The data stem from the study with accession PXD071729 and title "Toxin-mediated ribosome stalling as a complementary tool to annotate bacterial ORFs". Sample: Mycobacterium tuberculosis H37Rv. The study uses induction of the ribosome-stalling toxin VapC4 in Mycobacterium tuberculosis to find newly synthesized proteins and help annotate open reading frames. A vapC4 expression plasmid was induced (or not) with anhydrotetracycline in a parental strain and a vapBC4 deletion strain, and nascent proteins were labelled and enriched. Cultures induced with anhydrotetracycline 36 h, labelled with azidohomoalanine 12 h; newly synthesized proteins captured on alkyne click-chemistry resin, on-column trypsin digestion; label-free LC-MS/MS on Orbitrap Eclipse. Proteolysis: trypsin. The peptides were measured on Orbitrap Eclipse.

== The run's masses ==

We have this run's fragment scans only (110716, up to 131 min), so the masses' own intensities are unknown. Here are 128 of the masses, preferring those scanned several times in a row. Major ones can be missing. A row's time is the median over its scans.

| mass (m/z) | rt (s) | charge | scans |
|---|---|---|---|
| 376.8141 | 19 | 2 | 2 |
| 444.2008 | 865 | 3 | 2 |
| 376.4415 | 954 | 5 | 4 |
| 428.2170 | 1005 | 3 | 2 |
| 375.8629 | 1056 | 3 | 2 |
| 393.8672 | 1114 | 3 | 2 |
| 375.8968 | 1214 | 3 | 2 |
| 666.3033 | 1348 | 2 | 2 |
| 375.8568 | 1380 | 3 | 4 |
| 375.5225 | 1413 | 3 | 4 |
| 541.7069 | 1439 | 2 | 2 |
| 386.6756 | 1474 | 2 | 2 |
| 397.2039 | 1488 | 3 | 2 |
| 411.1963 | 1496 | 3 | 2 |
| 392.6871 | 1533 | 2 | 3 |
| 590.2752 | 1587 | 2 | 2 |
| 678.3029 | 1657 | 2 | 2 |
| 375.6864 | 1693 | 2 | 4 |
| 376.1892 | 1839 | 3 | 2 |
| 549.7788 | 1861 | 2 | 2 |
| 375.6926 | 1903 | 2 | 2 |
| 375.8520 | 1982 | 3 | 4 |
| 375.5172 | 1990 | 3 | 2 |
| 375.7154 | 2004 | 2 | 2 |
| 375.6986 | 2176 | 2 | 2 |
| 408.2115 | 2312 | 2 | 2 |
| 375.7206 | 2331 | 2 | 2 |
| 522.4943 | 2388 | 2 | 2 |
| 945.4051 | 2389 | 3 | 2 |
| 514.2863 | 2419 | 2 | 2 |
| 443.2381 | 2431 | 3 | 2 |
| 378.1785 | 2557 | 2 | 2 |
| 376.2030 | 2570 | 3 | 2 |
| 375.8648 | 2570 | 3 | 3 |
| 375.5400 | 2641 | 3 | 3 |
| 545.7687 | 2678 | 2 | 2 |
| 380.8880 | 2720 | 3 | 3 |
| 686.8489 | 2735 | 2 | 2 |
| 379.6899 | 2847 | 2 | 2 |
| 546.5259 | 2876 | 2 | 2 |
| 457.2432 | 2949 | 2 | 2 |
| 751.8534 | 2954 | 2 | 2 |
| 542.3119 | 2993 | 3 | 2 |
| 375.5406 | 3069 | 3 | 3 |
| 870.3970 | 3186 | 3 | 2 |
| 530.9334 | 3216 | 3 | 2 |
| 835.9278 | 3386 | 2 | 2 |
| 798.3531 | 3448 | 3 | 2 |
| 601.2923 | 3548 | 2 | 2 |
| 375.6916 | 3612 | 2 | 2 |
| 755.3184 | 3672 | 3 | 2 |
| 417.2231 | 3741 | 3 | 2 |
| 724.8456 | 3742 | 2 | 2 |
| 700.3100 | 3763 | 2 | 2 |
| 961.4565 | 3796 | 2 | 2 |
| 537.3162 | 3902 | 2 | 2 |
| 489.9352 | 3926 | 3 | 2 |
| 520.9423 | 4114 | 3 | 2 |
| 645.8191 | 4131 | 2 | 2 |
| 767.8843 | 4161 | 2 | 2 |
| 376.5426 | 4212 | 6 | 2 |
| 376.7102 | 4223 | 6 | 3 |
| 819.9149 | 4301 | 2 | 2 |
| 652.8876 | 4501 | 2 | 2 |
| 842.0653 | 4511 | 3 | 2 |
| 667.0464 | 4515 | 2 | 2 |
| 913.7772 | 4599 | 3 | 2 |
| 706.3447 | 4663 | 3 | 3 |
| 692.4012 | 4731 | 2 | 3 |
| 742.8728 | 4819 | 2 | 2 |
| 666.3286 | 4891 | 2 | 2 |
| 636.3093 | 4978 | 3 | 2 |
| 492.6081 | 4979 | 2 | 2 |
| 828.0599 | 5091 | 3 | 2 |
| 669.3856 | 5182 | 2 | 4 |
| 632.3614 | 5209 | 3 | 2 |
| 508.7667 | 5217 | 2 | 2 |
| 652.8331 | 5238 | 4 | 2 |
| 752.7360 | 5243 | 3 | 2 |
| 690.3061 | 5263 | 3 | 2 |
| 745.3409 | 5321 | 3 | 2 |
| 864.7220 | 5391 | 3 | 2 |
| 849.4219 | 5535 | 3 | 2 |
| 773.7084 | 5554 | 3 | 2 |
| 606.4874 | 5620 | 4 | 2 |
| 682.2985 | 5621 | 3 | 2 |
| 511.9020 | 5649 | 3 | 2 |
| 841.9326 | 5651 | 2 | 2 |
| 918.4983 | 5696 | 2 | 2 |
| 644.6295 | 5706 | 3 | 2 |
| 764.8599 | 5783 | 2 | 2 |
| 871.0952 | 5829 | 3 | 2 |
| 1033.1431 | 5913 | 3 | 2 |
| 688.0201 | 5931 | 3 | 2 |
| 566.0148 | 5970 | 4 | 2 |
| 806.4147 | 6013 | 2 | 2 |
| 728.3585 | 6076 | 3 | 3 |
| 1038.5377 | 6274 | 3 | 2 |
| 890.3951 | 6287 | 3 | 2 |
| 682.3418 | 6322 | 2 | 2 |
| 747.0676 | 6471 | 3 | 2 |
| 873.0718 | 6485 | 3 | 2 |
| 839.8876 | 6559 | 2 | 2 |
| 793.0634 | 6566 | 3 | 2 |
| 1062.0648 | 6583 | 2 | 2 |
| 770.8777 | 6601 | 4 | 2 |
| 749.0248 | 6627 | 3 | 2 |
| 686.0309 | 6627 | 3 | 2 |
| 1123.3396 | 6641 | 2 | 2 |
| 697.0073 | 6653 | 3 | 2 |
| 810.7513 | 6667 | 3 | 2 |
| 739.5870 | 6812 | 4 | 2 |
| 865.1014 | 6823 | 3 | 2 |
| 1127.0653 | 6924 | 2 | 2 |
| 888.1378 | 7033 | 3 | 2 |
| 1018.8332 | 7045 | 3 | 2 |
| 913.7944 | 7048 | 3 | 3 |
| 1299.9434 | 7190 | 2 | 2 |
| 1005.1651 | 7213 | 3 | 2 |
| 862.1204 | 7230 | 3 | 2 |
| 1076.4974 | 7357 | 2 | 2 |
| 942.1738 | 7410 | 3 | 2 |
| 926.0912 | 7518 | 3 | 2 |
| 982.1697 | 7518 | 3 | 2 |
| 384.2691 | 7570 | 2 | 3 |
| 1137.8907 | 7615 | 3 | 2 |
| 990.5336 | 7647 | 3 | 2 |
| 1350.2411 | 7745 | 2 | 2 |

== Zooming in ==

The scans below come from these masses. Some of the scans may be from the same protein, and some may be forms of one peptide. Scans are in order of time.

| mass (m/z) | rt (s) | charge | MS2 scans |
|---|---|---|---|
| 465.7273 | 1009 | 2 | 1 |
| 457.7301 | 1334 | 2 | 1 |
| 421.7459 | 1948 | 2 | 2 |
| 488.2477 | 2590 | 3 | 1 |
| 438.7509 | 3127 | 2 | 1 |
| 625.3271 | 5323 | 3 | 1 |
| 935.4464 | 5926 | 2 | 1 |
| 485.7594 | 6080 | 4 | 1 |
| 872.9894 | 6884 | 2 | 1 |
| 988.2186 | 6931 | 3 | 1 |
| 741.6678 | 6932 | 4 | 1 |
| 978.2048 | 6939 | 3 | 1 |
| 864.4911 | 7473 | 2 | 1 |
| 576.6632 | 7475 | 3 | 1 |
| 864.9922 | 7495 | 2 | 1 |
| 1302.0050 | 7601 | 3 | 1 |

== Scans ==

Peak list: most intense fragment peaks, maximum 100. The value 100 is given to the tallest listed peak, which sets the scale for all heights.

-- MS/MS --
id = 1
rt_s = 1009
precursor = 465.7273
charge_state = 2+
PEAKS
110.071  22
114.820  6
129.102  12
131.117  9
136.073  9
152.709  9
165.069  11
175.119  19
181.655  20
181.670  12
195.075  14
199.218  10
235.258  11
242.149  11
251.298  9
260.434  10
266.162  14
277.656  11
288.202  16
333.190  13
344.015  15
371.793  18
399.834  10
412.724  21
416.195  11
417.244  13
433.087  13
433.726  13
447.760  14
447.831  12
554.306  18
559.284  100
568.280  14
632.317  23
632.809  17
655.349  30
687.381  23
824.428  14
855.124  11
Interpreted peaks:
ion	m/z
Imm-H	110.071
y1	175.119
y4²⁺	277.656
y2	288.202
y3	417.244
p-CH4SO²⁺	433.726
y4	554.306
y5	655.349
Plausible peptides: {"M[+15.9949]QTHEIR": "very high"}
Source protein: Alanine--tRNA ligase (alaS, P9WFW7)

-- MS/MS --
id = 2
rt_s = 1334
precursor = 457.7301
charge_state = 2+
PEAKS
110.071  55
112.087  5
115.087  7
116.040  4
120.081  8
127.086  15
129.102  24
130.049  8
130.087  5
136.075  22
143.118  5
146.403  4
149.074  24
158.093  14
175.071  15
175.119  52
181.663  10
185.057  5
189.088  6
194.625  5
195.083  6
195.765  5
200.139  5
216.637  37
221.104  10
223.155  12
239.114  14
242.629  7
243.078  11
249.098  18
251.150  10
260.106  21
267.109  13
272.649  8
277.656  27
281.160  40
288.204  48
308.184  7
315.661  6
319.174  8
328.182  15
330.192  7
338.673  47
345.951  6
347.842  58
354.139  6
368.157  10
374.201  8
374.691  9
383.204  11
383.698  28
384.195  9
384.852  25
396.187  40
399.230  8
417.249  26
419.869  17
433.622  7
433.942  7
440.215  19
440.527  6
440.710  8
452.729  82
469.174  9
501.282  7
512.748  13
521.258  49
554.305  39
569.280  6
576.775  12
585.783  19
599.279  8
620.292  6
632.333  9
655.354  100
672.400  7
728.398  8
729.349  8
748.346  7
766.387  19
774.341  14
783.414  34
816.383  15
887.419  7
Against scan 1, the neutral mass is about 15.99 Da lighter. Recurring here: that scan's y1, y2, y3, y4, y4²⁺ and y5.
Interpreted peaks:
ion	m/z
Imm-H	110.071
Imm-R-NH3	112.087
y1-NH3	158.093
y1	175.119
b2-NH3	243.078
b2	260.106
y4²⁺	277.656
y2	288.204
y5-H2O²⁺	319.174
y5²⁺	328.182
internal THE	368.157
y6-H2O²⁺	383.204
y6-NH3²⁺	383.698
y3-H2O	399.230
y3	417.249
y4	554.305
y5	655.354
y6-NH3	766.387
y6	783.414
Plausible peptides: {"MQTHEIR": "very high"}
Source protein: Alanine--tRNA ligase (alaS, P9WFW7)

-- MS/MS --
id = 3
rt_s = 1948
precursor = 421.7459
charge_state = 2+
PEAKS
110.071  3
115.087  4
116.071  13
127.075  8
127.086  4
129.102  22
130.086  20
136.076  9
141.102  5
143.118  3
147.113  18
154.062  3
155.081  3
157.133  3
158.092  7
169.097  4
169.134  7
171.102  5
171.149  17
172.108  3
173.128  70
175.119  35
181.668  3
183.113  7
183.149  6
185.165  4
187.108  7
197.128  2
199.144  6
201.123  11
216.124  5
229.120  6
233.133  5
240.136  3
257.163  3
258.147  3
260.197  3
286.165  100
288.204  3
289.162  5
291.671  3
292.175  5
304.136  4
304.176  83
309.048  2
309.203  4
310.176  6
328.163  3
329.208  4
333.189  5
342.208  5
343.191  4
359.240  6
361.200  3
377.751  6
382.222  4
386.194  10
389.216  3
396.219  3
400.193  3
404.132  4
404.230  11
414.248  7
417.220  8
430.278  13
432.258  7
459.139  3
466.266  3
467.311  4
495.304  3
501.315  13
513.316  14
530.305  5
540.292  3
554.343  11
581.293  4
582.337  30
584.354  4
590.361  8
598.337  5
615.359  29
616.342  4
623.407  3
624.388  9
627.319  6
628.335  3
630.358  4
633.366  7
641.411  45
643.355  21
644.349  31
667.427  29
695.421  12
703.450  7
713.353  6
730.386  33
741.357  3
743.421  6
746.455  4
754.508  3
Interpreted peaks:
ion	m/z
y1-NH3	158.092
a2	171.149
y1	175.119
b2	199.144
y3	289.162
y4-NH3	400.193
y4	417.220
y5	530.305
y6-NH3	627.319
y6	644.349
y7	743.421
Plausible peptides: {"VVNLQGGR": "high"}
Source protein: Uncharacterized ABC transporter ATP-binding protein Rv0986 (Rv0986, P9WQK1)

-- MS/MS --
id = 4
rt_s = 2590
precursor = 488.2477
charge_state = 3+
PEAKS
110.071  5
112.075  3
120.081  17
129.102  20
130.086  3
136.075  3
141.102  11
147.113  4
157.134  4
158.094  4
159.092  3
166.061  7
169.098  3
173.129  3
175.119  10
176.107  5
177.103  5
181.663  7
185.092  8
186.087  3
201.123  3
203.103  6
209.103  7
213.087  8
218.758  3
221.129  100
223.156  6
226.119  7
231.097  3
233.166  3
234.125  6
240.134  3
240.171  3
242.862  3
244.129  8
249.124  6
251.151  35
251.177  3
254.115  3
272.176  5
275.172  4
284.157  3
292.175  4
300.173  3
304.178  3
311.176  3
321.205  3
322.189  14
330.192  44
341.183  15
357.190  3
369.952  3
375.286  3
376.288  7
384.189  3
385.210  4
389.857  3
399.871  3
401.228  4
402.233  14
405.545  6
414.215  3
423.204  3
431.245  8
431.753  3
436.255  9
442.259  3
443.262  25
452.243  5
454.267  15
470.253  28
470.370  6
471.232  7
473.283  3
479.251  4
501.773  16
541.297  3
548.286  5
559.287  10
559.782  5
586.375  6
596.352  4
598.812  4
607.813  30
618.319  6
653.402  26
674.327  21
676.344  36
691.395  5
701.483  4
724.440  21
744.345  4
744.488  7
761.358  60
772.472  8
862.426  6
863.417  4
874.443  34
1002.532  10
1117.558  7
Interpreted peaks:
ion	m/z
Imm-F	120.081
y1-NH3	158.094
y1	175.119
a2	221.129
b2	249.124
internal PDK	341.183
y11³⁺	405.545
y3-NH3	414.215
y3	431.245
internal PDKL	454.267
y9²⁺	501.773
y10²⁺	559.287
y11-H2O²⁺	598.812
y11²⁺	607.813
y6	674.327
y7	761.358
y8	874.443
y9	1002.532
y10	1117.558
Plausible peptides: {"TFPDKLSGGEQQR": "very high"}
Source protein: Uncharacterized ABC transporter ATP-binding protein Rv0986 (Rv0986, P9WQK1)
Another precursor seems to contribute: LHAPLPAAGK [z=2] - y1 147.113, b2 251.151, y3 275.172, b3 322.189, y5 443.262, y7 653.402, y8 724.440

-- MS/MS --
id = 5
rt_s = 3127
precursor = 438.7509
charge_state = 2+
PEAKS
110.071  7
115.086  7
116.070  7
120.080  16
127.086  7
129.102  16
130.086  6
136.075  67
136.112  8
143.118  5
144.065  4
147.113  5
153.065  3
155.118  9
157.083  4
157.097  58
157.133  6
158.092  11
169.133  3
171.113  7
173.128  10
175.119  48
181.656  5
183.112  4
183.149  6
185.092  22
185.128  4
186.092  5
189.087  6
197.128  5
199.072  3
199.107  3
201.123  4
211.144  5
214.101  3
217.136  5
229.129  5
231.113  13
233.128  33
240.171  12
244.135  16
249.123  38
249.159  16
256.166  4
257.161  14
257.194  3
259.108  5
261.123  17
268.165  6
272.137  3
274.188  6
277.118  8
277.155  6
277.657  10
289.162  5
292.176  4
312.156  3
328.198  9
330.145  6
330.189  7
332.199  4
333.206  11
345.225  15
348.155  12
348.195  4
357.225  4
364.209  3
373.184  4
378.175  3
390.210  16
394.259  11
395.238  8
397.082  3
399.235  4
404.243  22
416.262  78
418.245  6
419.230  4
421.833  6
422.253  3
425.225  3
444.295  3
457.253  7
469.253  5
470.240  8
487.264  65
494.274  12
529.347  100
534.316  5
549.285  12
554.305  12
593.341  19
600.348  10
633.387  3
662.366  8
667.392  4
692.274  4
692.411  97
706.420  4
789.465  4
Interpreted peaks:
ion	m/z
Imm-Y	136.075
internal AV-CO	143.118
a2	157.097
internal LA-CO	157.133
y1-NH3	158.092
internal AV	171.113
y1	175.119
b2	185.092
internal LA	185.128
internal PY-CO	233.128
internal YL-CO	249.159
internal LAA	256.166
y2-NH3	257.161
internal PY	261.123
y2	274.188
internal YL	277.155
y3-NH3	328.198
b3-H2O	330.145
y3	345.225
b3	348.155
internal YLA	348.195
y7²⁺	395.238
y4-NH3	399.235
y4	416.262
internal YLAA	419.230
y5	529.347
y6	692.411
y7	789.465
Plausible peptides: {"SPYLAAVR": "very high"}
Source protein: DUF5593 domain-containing protein (A4S10_03817, A0A045KE21)

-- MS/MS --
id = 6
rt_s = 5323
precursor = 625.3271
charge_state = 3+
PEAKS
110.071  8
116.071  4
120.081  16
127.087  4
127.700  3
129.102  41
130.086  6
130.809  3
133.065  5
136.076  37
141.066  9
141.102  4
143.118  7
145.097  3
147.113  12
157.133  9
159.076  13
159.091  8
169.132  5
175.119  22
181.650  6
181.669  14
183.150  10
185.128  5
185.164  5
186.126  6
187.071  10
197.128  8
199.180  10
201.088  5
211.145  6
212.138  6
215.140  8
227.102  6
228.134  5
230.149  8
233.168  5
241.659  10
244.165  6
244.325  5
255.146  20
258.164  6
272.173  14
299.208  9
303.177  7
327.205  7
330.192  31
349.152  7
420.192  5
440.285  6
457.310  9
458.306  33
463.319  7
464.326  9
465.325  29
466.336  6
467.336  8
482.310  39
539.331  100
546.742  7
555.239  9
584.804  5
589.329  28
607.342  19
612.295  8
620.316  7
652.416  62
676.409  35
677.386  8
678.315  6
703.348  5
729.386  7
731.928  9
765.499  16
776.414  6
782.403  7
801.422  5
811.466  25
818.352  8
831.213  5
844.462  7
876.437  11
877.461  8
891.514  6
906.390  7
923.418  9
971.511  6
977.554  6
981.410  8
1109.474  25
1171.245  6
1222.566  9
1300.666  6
Interpreted peaks:
ion	m/z
Imm-Y	136.076
a2	159.076
y1	175.119
b2	187.071
y4²⁺	241.659
y2-NH3	255.146
y2	272.173
y4	482.310
y5	539.331
b10²⁺	555.239
y6	652.416
y7	765.499
b8	818.352
y15²⁺	844.462
b9	981.410
b10	1109.474
b11	1222.566
Plausible peptides: {"GEGTTKEDYQILGPLPR": "very high"}
Source protein: Alanine--tRNA ligase (alaS, P9WFW7)

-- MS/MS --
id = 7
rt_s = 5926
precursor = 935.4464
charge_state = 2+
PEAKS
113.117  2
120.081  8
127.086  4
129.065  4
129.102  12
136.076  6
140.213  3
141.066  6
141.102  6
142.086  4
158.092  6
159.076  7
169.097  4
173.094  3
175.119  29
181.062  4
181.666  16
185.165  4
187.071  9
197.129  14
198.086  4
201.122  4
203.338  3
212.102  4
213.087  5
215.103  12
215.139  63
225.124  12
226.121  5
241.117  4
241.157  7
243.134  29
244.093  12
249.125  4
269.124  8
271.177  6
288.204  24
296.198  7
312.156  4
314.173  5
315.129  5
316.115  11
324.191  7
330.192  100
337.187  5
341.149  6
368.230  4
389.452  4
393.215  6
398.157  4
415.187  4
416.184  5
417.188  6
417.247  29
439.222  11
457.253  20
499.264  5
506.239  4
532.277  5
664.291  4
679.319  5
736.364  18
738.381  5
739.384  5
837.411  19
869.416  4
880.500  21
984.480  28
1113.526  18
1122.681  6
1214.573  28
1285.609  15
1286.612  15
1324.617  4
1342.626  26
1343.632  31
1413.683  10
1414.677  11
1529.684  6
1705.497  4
Interpreted peaks:
ion	m/z
Imm-F	120.081
internal AG	129.065
internal TG-H2O	141.066
y1-NH3	158.092
internal TG	159.076
internal AT	173.094
y1	175.119
internal DA	187.071
internal VD	215.103
a2	215.139
b2-H2O	225.124
b2	243.134
internal DAG	244.093
internal FT	249.125
y2-NH3	271.177
y2	288.204
internal DAGA	315.129
b3-H2O	324.191
y3	417.247
b4-H2O	439.222
y4	532.277
y6	736.364
y7	837.411
y8	984.480
y9	1113.526
y10	1214.573
y11	1285.609
y11 isotope	1286.612
y12-H2O	1324.617
y12	1342.626
y12 isotope	1343.632
Plausible peptides: {"ELVDAGATEFTGFDELR": "very high"}
Source protein: Alanine--tRNA ligase (alaS, P9WFW7)

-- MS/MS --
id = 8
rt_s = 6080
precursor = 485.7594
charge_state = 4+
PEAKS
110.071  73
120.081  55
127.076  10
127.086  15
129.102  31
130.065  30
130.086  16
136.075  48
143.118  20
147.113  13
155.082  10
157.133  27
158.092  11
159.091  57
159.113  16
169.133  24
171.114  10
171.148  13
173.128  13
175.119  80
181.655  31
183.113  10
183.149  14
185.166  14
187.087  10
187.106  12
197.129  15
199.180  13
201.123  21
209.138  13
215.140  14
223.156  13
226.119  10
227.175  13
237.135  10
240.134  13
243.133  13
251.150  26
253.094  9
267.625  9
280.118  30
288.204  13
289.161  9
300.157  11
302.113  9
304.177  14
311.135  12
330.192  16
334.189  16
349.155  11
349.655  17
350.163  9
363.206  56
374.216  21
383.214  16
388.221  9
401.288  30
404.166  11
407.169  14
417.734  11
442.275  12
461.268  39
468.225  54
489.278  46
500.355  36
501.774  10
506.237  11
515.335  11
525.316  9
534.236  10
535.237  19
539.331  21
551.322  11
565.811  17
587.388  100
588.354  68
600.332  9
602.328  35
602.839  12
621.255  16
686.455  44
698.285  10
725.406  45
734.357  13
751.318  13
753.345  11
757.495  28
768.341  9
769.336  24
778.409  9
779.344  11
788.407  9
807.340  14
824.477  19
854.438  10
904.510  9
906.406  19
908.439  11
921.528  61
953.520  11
Interpreted peaks:
ion	m/z
Imm-H	110.071
y1-NH3	158.092
Imm-W	159.091
y1	175.119
a2	183.149
y2	289.161
internal PVH	334.189
y6²⁺	363.206
internal PGHD	407.169
y8²⁺	461.268
y4	489.278
internal PGHDV	506.237
y5	588.354
y6	725.406
y7	824.477
y8-NH3	904.510
y8	921.528
Plausible peptides: {"LPGHDVDWVPVHVTVNR": "very high"}
Source protein: DUF5593 domain-containing protein (A4S10_03817, A0A045KE21)

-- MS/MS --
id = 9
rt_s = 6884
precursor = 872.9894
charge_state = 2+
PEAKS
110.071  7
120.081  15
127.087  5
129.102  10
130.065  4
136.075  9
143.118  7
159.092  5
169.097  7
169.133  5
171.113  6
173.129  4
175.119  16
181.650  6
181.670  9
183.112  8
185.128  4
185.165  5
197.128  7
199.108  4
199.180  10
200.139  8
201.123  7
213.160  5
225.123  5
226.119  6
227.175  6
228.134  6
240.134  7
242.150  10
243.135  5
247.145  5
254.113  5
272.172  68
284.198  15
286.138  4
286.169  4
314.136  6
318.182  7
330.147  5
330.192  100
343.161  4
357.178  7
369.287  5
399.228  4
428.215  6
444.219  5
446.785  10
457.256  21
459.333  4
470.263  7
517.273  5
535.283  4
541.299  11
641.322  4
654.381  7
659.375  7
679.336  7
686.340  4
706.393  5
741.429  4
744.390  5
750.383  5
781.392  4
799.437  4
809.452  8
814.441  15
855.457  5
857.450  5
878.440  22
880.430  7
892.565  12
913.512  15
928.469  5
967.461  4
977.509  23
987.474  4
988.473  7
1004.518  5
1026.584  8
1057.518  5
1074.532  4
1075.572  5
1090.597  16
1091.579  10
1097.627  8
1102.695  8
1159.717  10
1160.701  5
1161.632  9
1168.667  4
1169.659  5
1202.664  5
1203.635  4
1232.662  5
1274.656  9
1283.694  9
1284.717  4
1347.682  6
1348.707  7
Interpreted peaks:
ion	m/z
y1	175.119
a2	199.180
b2	227.175
b3	284.198
b7	654.381
y6	706.393
y8-CH4SO	814.441
y8	878.440
y9-CH4SO	913.512
y9	977.509
y10	1090.597
y11-CH4SO	1097.627
y11	1161.632
y12-CH4SO	1168.667
y12	1232.662
y13-CH4SO	1283.694
y13	1347.682
Plausible peptides: {"LLGIDAAIVGDLM[+15.9949]ATVR picked at isotope +1": "very high"}
Source protein: Alanine--tRNA ligase (alaS, P9WFW7)

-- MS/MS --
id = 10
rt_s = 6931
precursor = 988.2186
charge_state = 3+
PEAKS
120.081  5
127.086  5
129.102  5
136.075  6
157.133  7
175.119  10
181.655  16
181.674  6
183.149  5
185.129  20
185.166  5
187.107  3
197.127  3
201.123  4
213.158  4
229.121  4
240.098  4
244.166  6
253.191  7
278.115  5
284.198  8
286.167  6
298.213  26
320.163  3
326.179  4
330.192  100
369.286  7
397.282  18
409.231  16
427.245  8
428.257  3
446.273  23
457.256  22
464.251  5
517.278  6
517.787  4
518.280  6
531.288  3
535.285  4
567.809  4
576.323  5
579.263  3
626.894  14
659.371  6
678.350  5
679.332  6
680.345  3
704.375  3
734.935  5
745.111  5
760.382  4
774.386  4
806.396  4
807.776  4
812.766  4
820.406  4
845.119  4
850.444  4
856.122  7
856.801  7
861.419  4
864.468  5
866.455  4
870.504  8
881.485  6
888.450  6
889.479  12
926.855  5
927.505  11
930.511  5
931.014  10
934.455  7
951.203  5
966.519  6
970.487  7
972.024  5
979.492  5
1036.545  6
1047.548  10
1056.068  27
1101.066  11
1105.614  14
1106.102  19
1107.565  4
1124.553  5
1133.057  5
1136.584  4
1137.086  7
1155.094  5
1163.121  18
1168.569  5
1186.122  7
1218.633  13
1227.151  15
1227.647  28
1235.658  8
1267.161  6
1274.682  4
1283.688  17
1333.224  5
Interpreted peaks:
ion	m/z
Imm-Y	136.075
a2	157.133
y1	175.119
b2	185.129
internal ALV	284.198
b3	298.213
a4	369.286
b4	397.282
y8-NH3²⁺	427.245
y4	446.273
y11²⁺	626.894
y13²⁺	734.935
y8	870.504
y16²⁺	930.511
y16²⁺ isotope	931.014
y18-NH3²⁺	1047.548
y18²⁺	1056.068
y19²⁺	1105.614
y20²⁺	1163.121
y21-NH3²⁺	1218.633
y21²⁺	1227.151
y21²⁺ isotope	1227.647
y22-H2O²⁺	1274.682
y22²⁺	1283.688
y23²⁺	1333.224
Plausible peptides: {"IALVLQDVHNVYETDLLRPVIDTVAR": "very high"}
Source protein: Alanine--tRNA ligase (alaS, P9WFW7)

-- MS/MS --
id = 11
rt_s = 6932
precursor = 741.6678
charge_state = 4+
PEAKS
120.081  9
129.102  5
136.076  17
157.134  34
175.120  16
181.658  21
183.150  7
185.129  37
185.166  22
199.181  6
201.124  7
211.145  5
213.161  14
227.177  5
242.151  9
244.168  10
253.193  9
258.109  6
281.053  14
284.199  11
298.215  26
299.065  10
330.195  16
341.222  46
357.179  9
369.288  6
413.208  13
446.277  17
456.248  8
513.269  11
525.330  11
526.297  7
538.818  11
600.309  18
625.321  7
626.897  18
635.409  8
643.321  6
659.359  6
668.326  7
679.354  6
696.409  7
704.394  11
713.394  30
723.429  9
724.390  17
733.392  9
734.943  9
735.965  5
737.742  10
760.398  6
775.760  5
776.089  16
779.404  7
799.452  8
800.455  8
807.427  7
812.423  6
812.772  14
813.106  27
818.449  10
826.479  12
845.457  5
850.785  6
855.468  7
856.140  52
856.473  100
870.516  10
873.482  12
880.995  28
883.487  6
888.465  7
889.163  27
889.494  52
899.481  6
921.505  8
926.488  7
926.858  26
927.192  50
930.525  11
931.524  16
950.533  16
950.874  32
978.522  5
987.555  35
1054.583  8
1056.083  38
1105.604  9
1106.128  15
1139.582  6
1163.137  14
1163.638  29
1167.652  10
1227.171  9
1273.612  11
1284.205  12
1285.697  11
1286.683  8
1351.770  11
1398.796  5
Interpreted peaks:
ion	m/z
Imm-Y	136.076
a2	157.134
y1	175.120
b2	185.129
internal ALV	284.199
b3	298.215
internal VLQ	341.222
internal LQD	357.179
y4	446.277
internal VLQD	456.248
internal PVIDT	526.297
y11²⁺	626.897
y18³⁺	704.394
y13²⁺	734.943
y20³⁺	775.760
y20³⁺ isotope	776.089
y14²⁺	799.452
y21³⁺	818.449
y22³⁺	856.140
y22³⁺ isotope	856.473
y8	870.516
b23³⁺	873.482
y15²⁺	880.995
y23³⁺	889.163
y23³⁺ isotope	889.494
y16-H2O²⁺	921.505
y24³⁺	926.858
y24³⁺ isotope	927.192
y16²⁺	930.525
y25³⁺	950.533
y25³⁺ isotope	950.874
y17-H2O²⁺	978.522
y17²⁺	987.555
y18²⁺	1056.083
y19²⁺	1105.604
y20²⁺	1163.137
y20²⁺ isotope	1163.638
y21²⁺	1227.171
Plausible peptides: {"IALVLQDVHNVYETDLLRPVIDTVAR picked at isotope +1": "very high"}
Source protein: Alanine--tRNA ligase (alaS, P9WFW7)

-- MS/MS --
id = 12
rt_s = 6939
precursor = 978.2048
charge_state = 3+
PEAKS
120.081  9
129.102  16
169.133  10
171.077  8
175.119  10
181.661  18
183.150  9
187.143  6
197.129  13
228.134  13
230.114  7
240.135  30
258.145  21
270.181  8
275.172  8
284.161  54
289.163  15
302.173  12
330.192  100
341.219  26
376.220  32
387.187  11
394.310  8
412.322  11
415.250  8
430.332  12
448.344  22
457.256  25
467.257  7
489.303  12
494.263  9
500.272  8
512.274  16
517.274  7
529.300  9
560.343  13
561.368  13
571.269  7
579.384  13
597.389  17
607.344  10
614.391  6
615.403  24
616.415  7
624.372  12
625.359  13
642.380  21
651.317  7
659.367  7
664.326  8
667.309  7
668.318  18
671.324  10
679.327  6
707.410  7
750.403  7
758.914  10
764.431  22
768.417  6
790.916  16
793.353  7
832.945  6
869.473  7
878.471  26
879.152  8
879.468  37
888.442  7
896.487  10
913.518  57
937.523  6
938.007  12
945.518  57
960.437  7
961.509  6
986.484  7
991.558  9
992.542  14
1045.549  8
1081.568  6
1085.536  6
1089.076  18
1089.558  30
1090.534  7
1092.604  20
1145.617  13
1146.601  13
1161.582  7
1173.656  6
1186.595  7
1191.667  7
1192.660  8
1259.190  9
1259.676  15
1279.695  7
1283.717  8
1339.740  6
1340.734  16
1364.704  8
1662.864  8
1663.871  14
Interpreted peaks:
ion	m/z
Imm-F	120.081
y1-H2O	129.102
b2-H2O	171.077
y2-NH3	258.145
y2	275.172
b3-H2O	284.161
b3	302.173
internal LLN	341.219
y3	376.220
internal SGIE	387.187
b4	415.250
y4	489.303
b5-NH3	512.274
b5	529.300
y5	560.343
internal PTTGDV	571.269
a6	614.391
b6-H2O	624.372
b6-NH3	625.359
b6	642.380
y6	707.410
y7	764.431
y8	878.471
y8 isotope	879.468
y9	991.558
y20²⁺	1045.549
y21²⁺	1089.076
y10	1092.604
y22²⁺	1145.617
y11-H2O	1173.656
y11	1191.667
y11 isotope	1192.660
y24²⁺	1259.190
y16	1662.864
y16 isotope	1663.871
Plausible peptides: {"STLLNLISGIEKPTTGDVTINGFAITQK picked at isotope +1": "very high"}
Source protein: Uncharacterized ABC transporter ATP-binding protein Rv0986 (Rv0986, P9WQK1)

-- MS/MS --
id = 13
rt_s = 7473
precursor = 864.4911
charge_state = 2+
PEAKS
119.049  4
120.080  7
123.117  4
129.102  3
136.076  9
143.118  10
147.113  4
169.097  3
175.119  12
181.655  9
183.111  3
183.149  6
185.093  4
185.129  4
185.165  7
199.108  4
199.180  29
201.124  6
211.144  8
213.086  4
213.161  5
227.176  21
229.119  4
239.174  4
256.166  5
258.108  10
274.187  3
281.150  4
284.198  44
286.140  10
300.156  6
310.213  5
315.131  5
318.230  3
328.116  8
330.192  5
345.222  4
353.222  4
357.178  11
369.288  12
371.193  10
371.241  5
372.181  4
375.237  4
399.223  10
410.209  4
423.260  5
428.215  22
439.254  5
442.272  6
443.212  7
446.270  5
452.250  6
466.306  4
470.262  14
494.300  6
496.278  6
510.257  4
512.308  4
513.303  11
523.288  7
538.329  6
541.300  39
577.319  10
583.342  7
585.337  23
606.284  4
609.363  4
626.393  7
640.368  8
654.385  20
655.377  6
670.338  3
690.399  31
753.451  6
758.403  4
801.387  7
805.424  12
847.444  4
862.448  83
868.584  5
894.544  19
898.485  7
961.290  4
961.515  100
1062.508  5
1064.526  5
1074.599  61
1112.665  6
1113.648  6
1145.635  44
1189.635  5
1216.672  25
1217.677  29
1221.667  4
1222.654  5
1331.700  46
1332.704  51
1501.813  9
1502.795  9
Interpreted peaks:
ion	m/z
y1	175.119
internal TV-H2O	183.111
internal AI	185.129
internal IV-CO	185.165
a2	199.180
internal TV	201.124
internal IV	213.161
b2	227.176
internal ID	229.119
internal AAI	256.166
internal DAA	258.108
y2	274.187
b3	284.198
internal GID	286.140
internal IDA	300.156
internal GIDA	357.178
internal IDAA	371.193
y3	375.237
internal LGID	399.223
y4	446.270
b5-H2O	494.300
b5	512.308
y5	577.319
b6	583.342
a7	626.393
b7	654.385
y6	690.399
y7	805.424
y8	862.448
y9	961.515
y10	1074.599
y11	1145.635
y12	1216.672
y12 isotope	1217.677
y13	1331.700
y13 isotope	1332.704
y15	1501.813
Plausible peptides: {"LLGIDAAIVGDLMATVR": "very high"}
Source protein: Alanine--tRNA ligase (alaS, P9WFW7)

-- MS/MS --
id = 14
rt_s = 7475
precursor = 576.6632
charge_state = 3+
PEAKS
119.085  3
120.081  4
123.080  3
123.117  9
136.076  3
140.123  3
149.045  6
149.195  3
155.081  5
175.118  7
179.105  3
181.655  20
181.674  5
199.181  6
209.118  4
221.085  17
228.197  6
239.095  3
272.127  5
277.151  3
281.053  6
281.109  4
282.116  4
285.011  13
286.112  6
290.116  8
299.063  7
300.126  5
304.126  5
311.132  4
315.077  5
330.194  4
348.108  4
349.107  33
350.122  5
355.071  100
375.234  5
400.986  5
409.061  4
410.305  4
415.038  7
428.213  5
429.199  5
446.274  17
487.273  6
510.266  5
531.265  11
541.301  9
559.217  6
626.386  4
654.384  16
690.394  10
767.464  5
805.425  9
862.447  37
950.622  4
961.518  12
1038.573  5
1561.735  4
Same neutral mass as scan 13, at another charge and at about the same time. The peaks in common include scan 13's b7, y1, y3, y4, y6, y7, y8 and y9.
Interpreted peaks:
ion	m/z
y1	175.118
a2	199.181
y3	375.234
y4	446.274
a7	626.386
b7	654.384
y6	690.394
b8	767.464
y7	805.425
y8	862.447
y9	961.518
b11	1038.573
Plausible peptides: {"LLGIDAAIVGDLMATVR": "very high"}
Source protein: Alanine--tRNA ligase (alaS, P9WFW7)

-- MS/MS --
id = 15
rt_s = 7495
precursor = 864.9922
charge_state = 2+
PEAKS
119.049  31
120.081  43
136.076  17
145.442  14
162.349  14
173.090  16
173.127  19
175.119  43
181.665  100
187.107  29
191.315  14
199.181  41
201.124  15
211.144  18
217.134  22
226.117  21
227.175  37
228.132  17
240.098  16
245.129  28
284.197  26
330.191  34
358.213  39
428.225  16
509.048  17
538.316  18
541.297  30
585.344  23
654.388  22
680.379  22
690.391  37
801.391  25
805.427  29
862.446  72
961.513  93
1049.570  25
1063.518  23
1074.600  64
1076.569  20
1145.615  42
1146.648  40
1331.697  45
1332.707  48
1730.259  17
Interpreted peaks:
ion	m/z
internal TV-CO	173.127
y1	175.119
a2	199.181
internal TV	201.124
b2	227.175
b3	284.197
y3-NH3	358.213
b7	654.388
y6	690.391
y7	805.427
y8	862.446
y9	961.513
y10	1074.600
y13	1331.697
y13 isotope	1332.707
Plausible peptides: {"LLGIDAAIVGDLMATVR picked at isotope +1": "very high"}
Source protein: Alanine--tRNA ligase (alaS, P9WFW7)

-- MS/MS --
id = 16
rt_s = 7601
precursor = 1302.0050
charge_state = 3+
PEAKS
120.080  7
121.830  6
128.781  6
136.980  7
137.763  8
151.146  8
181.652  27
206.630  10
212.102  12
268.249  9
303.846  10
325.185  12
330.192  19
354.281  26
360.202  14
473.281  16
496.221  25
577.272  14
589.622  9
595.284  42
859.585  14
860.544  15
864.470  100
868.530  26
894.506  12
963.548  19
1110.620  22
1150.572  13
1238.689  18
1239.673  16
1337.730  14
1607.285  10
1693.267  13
Interpreted peaks:
ion	m/z
Imm-F	120.080
internal PN	212.102
y3	360.202
y4	473.281
b5	496.221
b6-H2O	577.272
b6	595.284
y7	864.470
y8	963.548
y9	1110.620
y10	1238.689
y11	1337.730
Plausible peptides: {"AGHTEVPSASVILDDPNLLFVNAGM[+15.9949]VQFVPFFLGQR picked at isotope +2": "high"}
Source protein: Alanine--tRNA ligase (alaS, P9WFW7)

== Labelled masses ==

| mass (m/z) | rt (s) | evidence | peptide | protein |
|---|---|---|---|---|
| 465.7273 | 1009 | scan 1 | M[+15.9949]QTHEIR | alaS |
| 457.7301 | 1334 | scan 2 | MQTHEIR | alaS |
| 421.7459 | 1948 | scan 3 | VVNLQGGR | Rv0986 |
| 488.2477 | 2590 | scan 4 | TFPDKLSGGEQQR | Rv0986 |
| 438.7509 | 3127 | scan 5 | SPYLAAVR | DUF5593 domain-containing protein (A0A045KE21) |
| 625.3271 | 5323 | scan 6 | GEGTTKEDYQILGPLPR | alaS |
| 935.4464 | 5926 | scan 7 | ELVDAGATEFTGFDELR | alaS |
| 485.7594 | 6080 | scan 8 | LPGHDVDWVPVHVTVNR | DUF5593 domain-containing protein (A0A045KE21) |
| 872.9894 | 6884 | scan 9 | LLGIDAAIVGDLM[+15.9949]ATVR picked at isotope +1 | alaS |
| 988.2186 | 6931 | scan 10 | IALVLQDVHNVYETDLLRPVIDTVAR | alaS |
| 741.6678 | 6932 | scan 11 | IALVLQDVHNVYETDLLRPVIDTVAR picked at isotope +1 | alaS |
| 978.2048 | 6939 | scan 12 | STLLNLISGIEKPTTGDVTINGFAITQK picked at isotope +1 | Rv0986 |
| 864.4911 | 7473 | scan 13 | LLGIDAAIVGDLMATVR | alaS |
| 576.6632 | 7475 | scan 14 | LLGIDAAIVGDLMATVR | alaS |
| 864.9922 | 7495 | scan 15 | LLGIDAAIVGDLMATVR picked at isotope +1 | alaS |
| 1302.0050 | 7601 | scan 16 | AGHTEVPSASVILDDPNLLFVNAGM[+15.9949]VQFVPFFLGQR picked at isotope +2 | alaS |

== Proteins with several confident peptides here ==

- Scans 1, 2, 6, 7, 9, 10, 11, 13, 14, 15 and 16: 6 peptides of Alanine--tRNA ligase (alaS, P9WFW7). These scans cover residues 1-7, 17-52, 209-225, 237-262, 321-337 and 456-472 of its 904 residues.
- Scans 3, 4 and 12: 3 peptides of Uncharacterized ABC transporter ATP-binding protein Rv0986 (Rv0986, P9WQK1). These scans cover residues 50-77, 142-154 and 216-223 of its 248 residues.
- Scans 5 and 8: 2 peptides of DUF5593 domain-containing protein (A4S10_03817, A0A045KE21). These scans cover residues 37-44 and 294-310 of its 345 residues.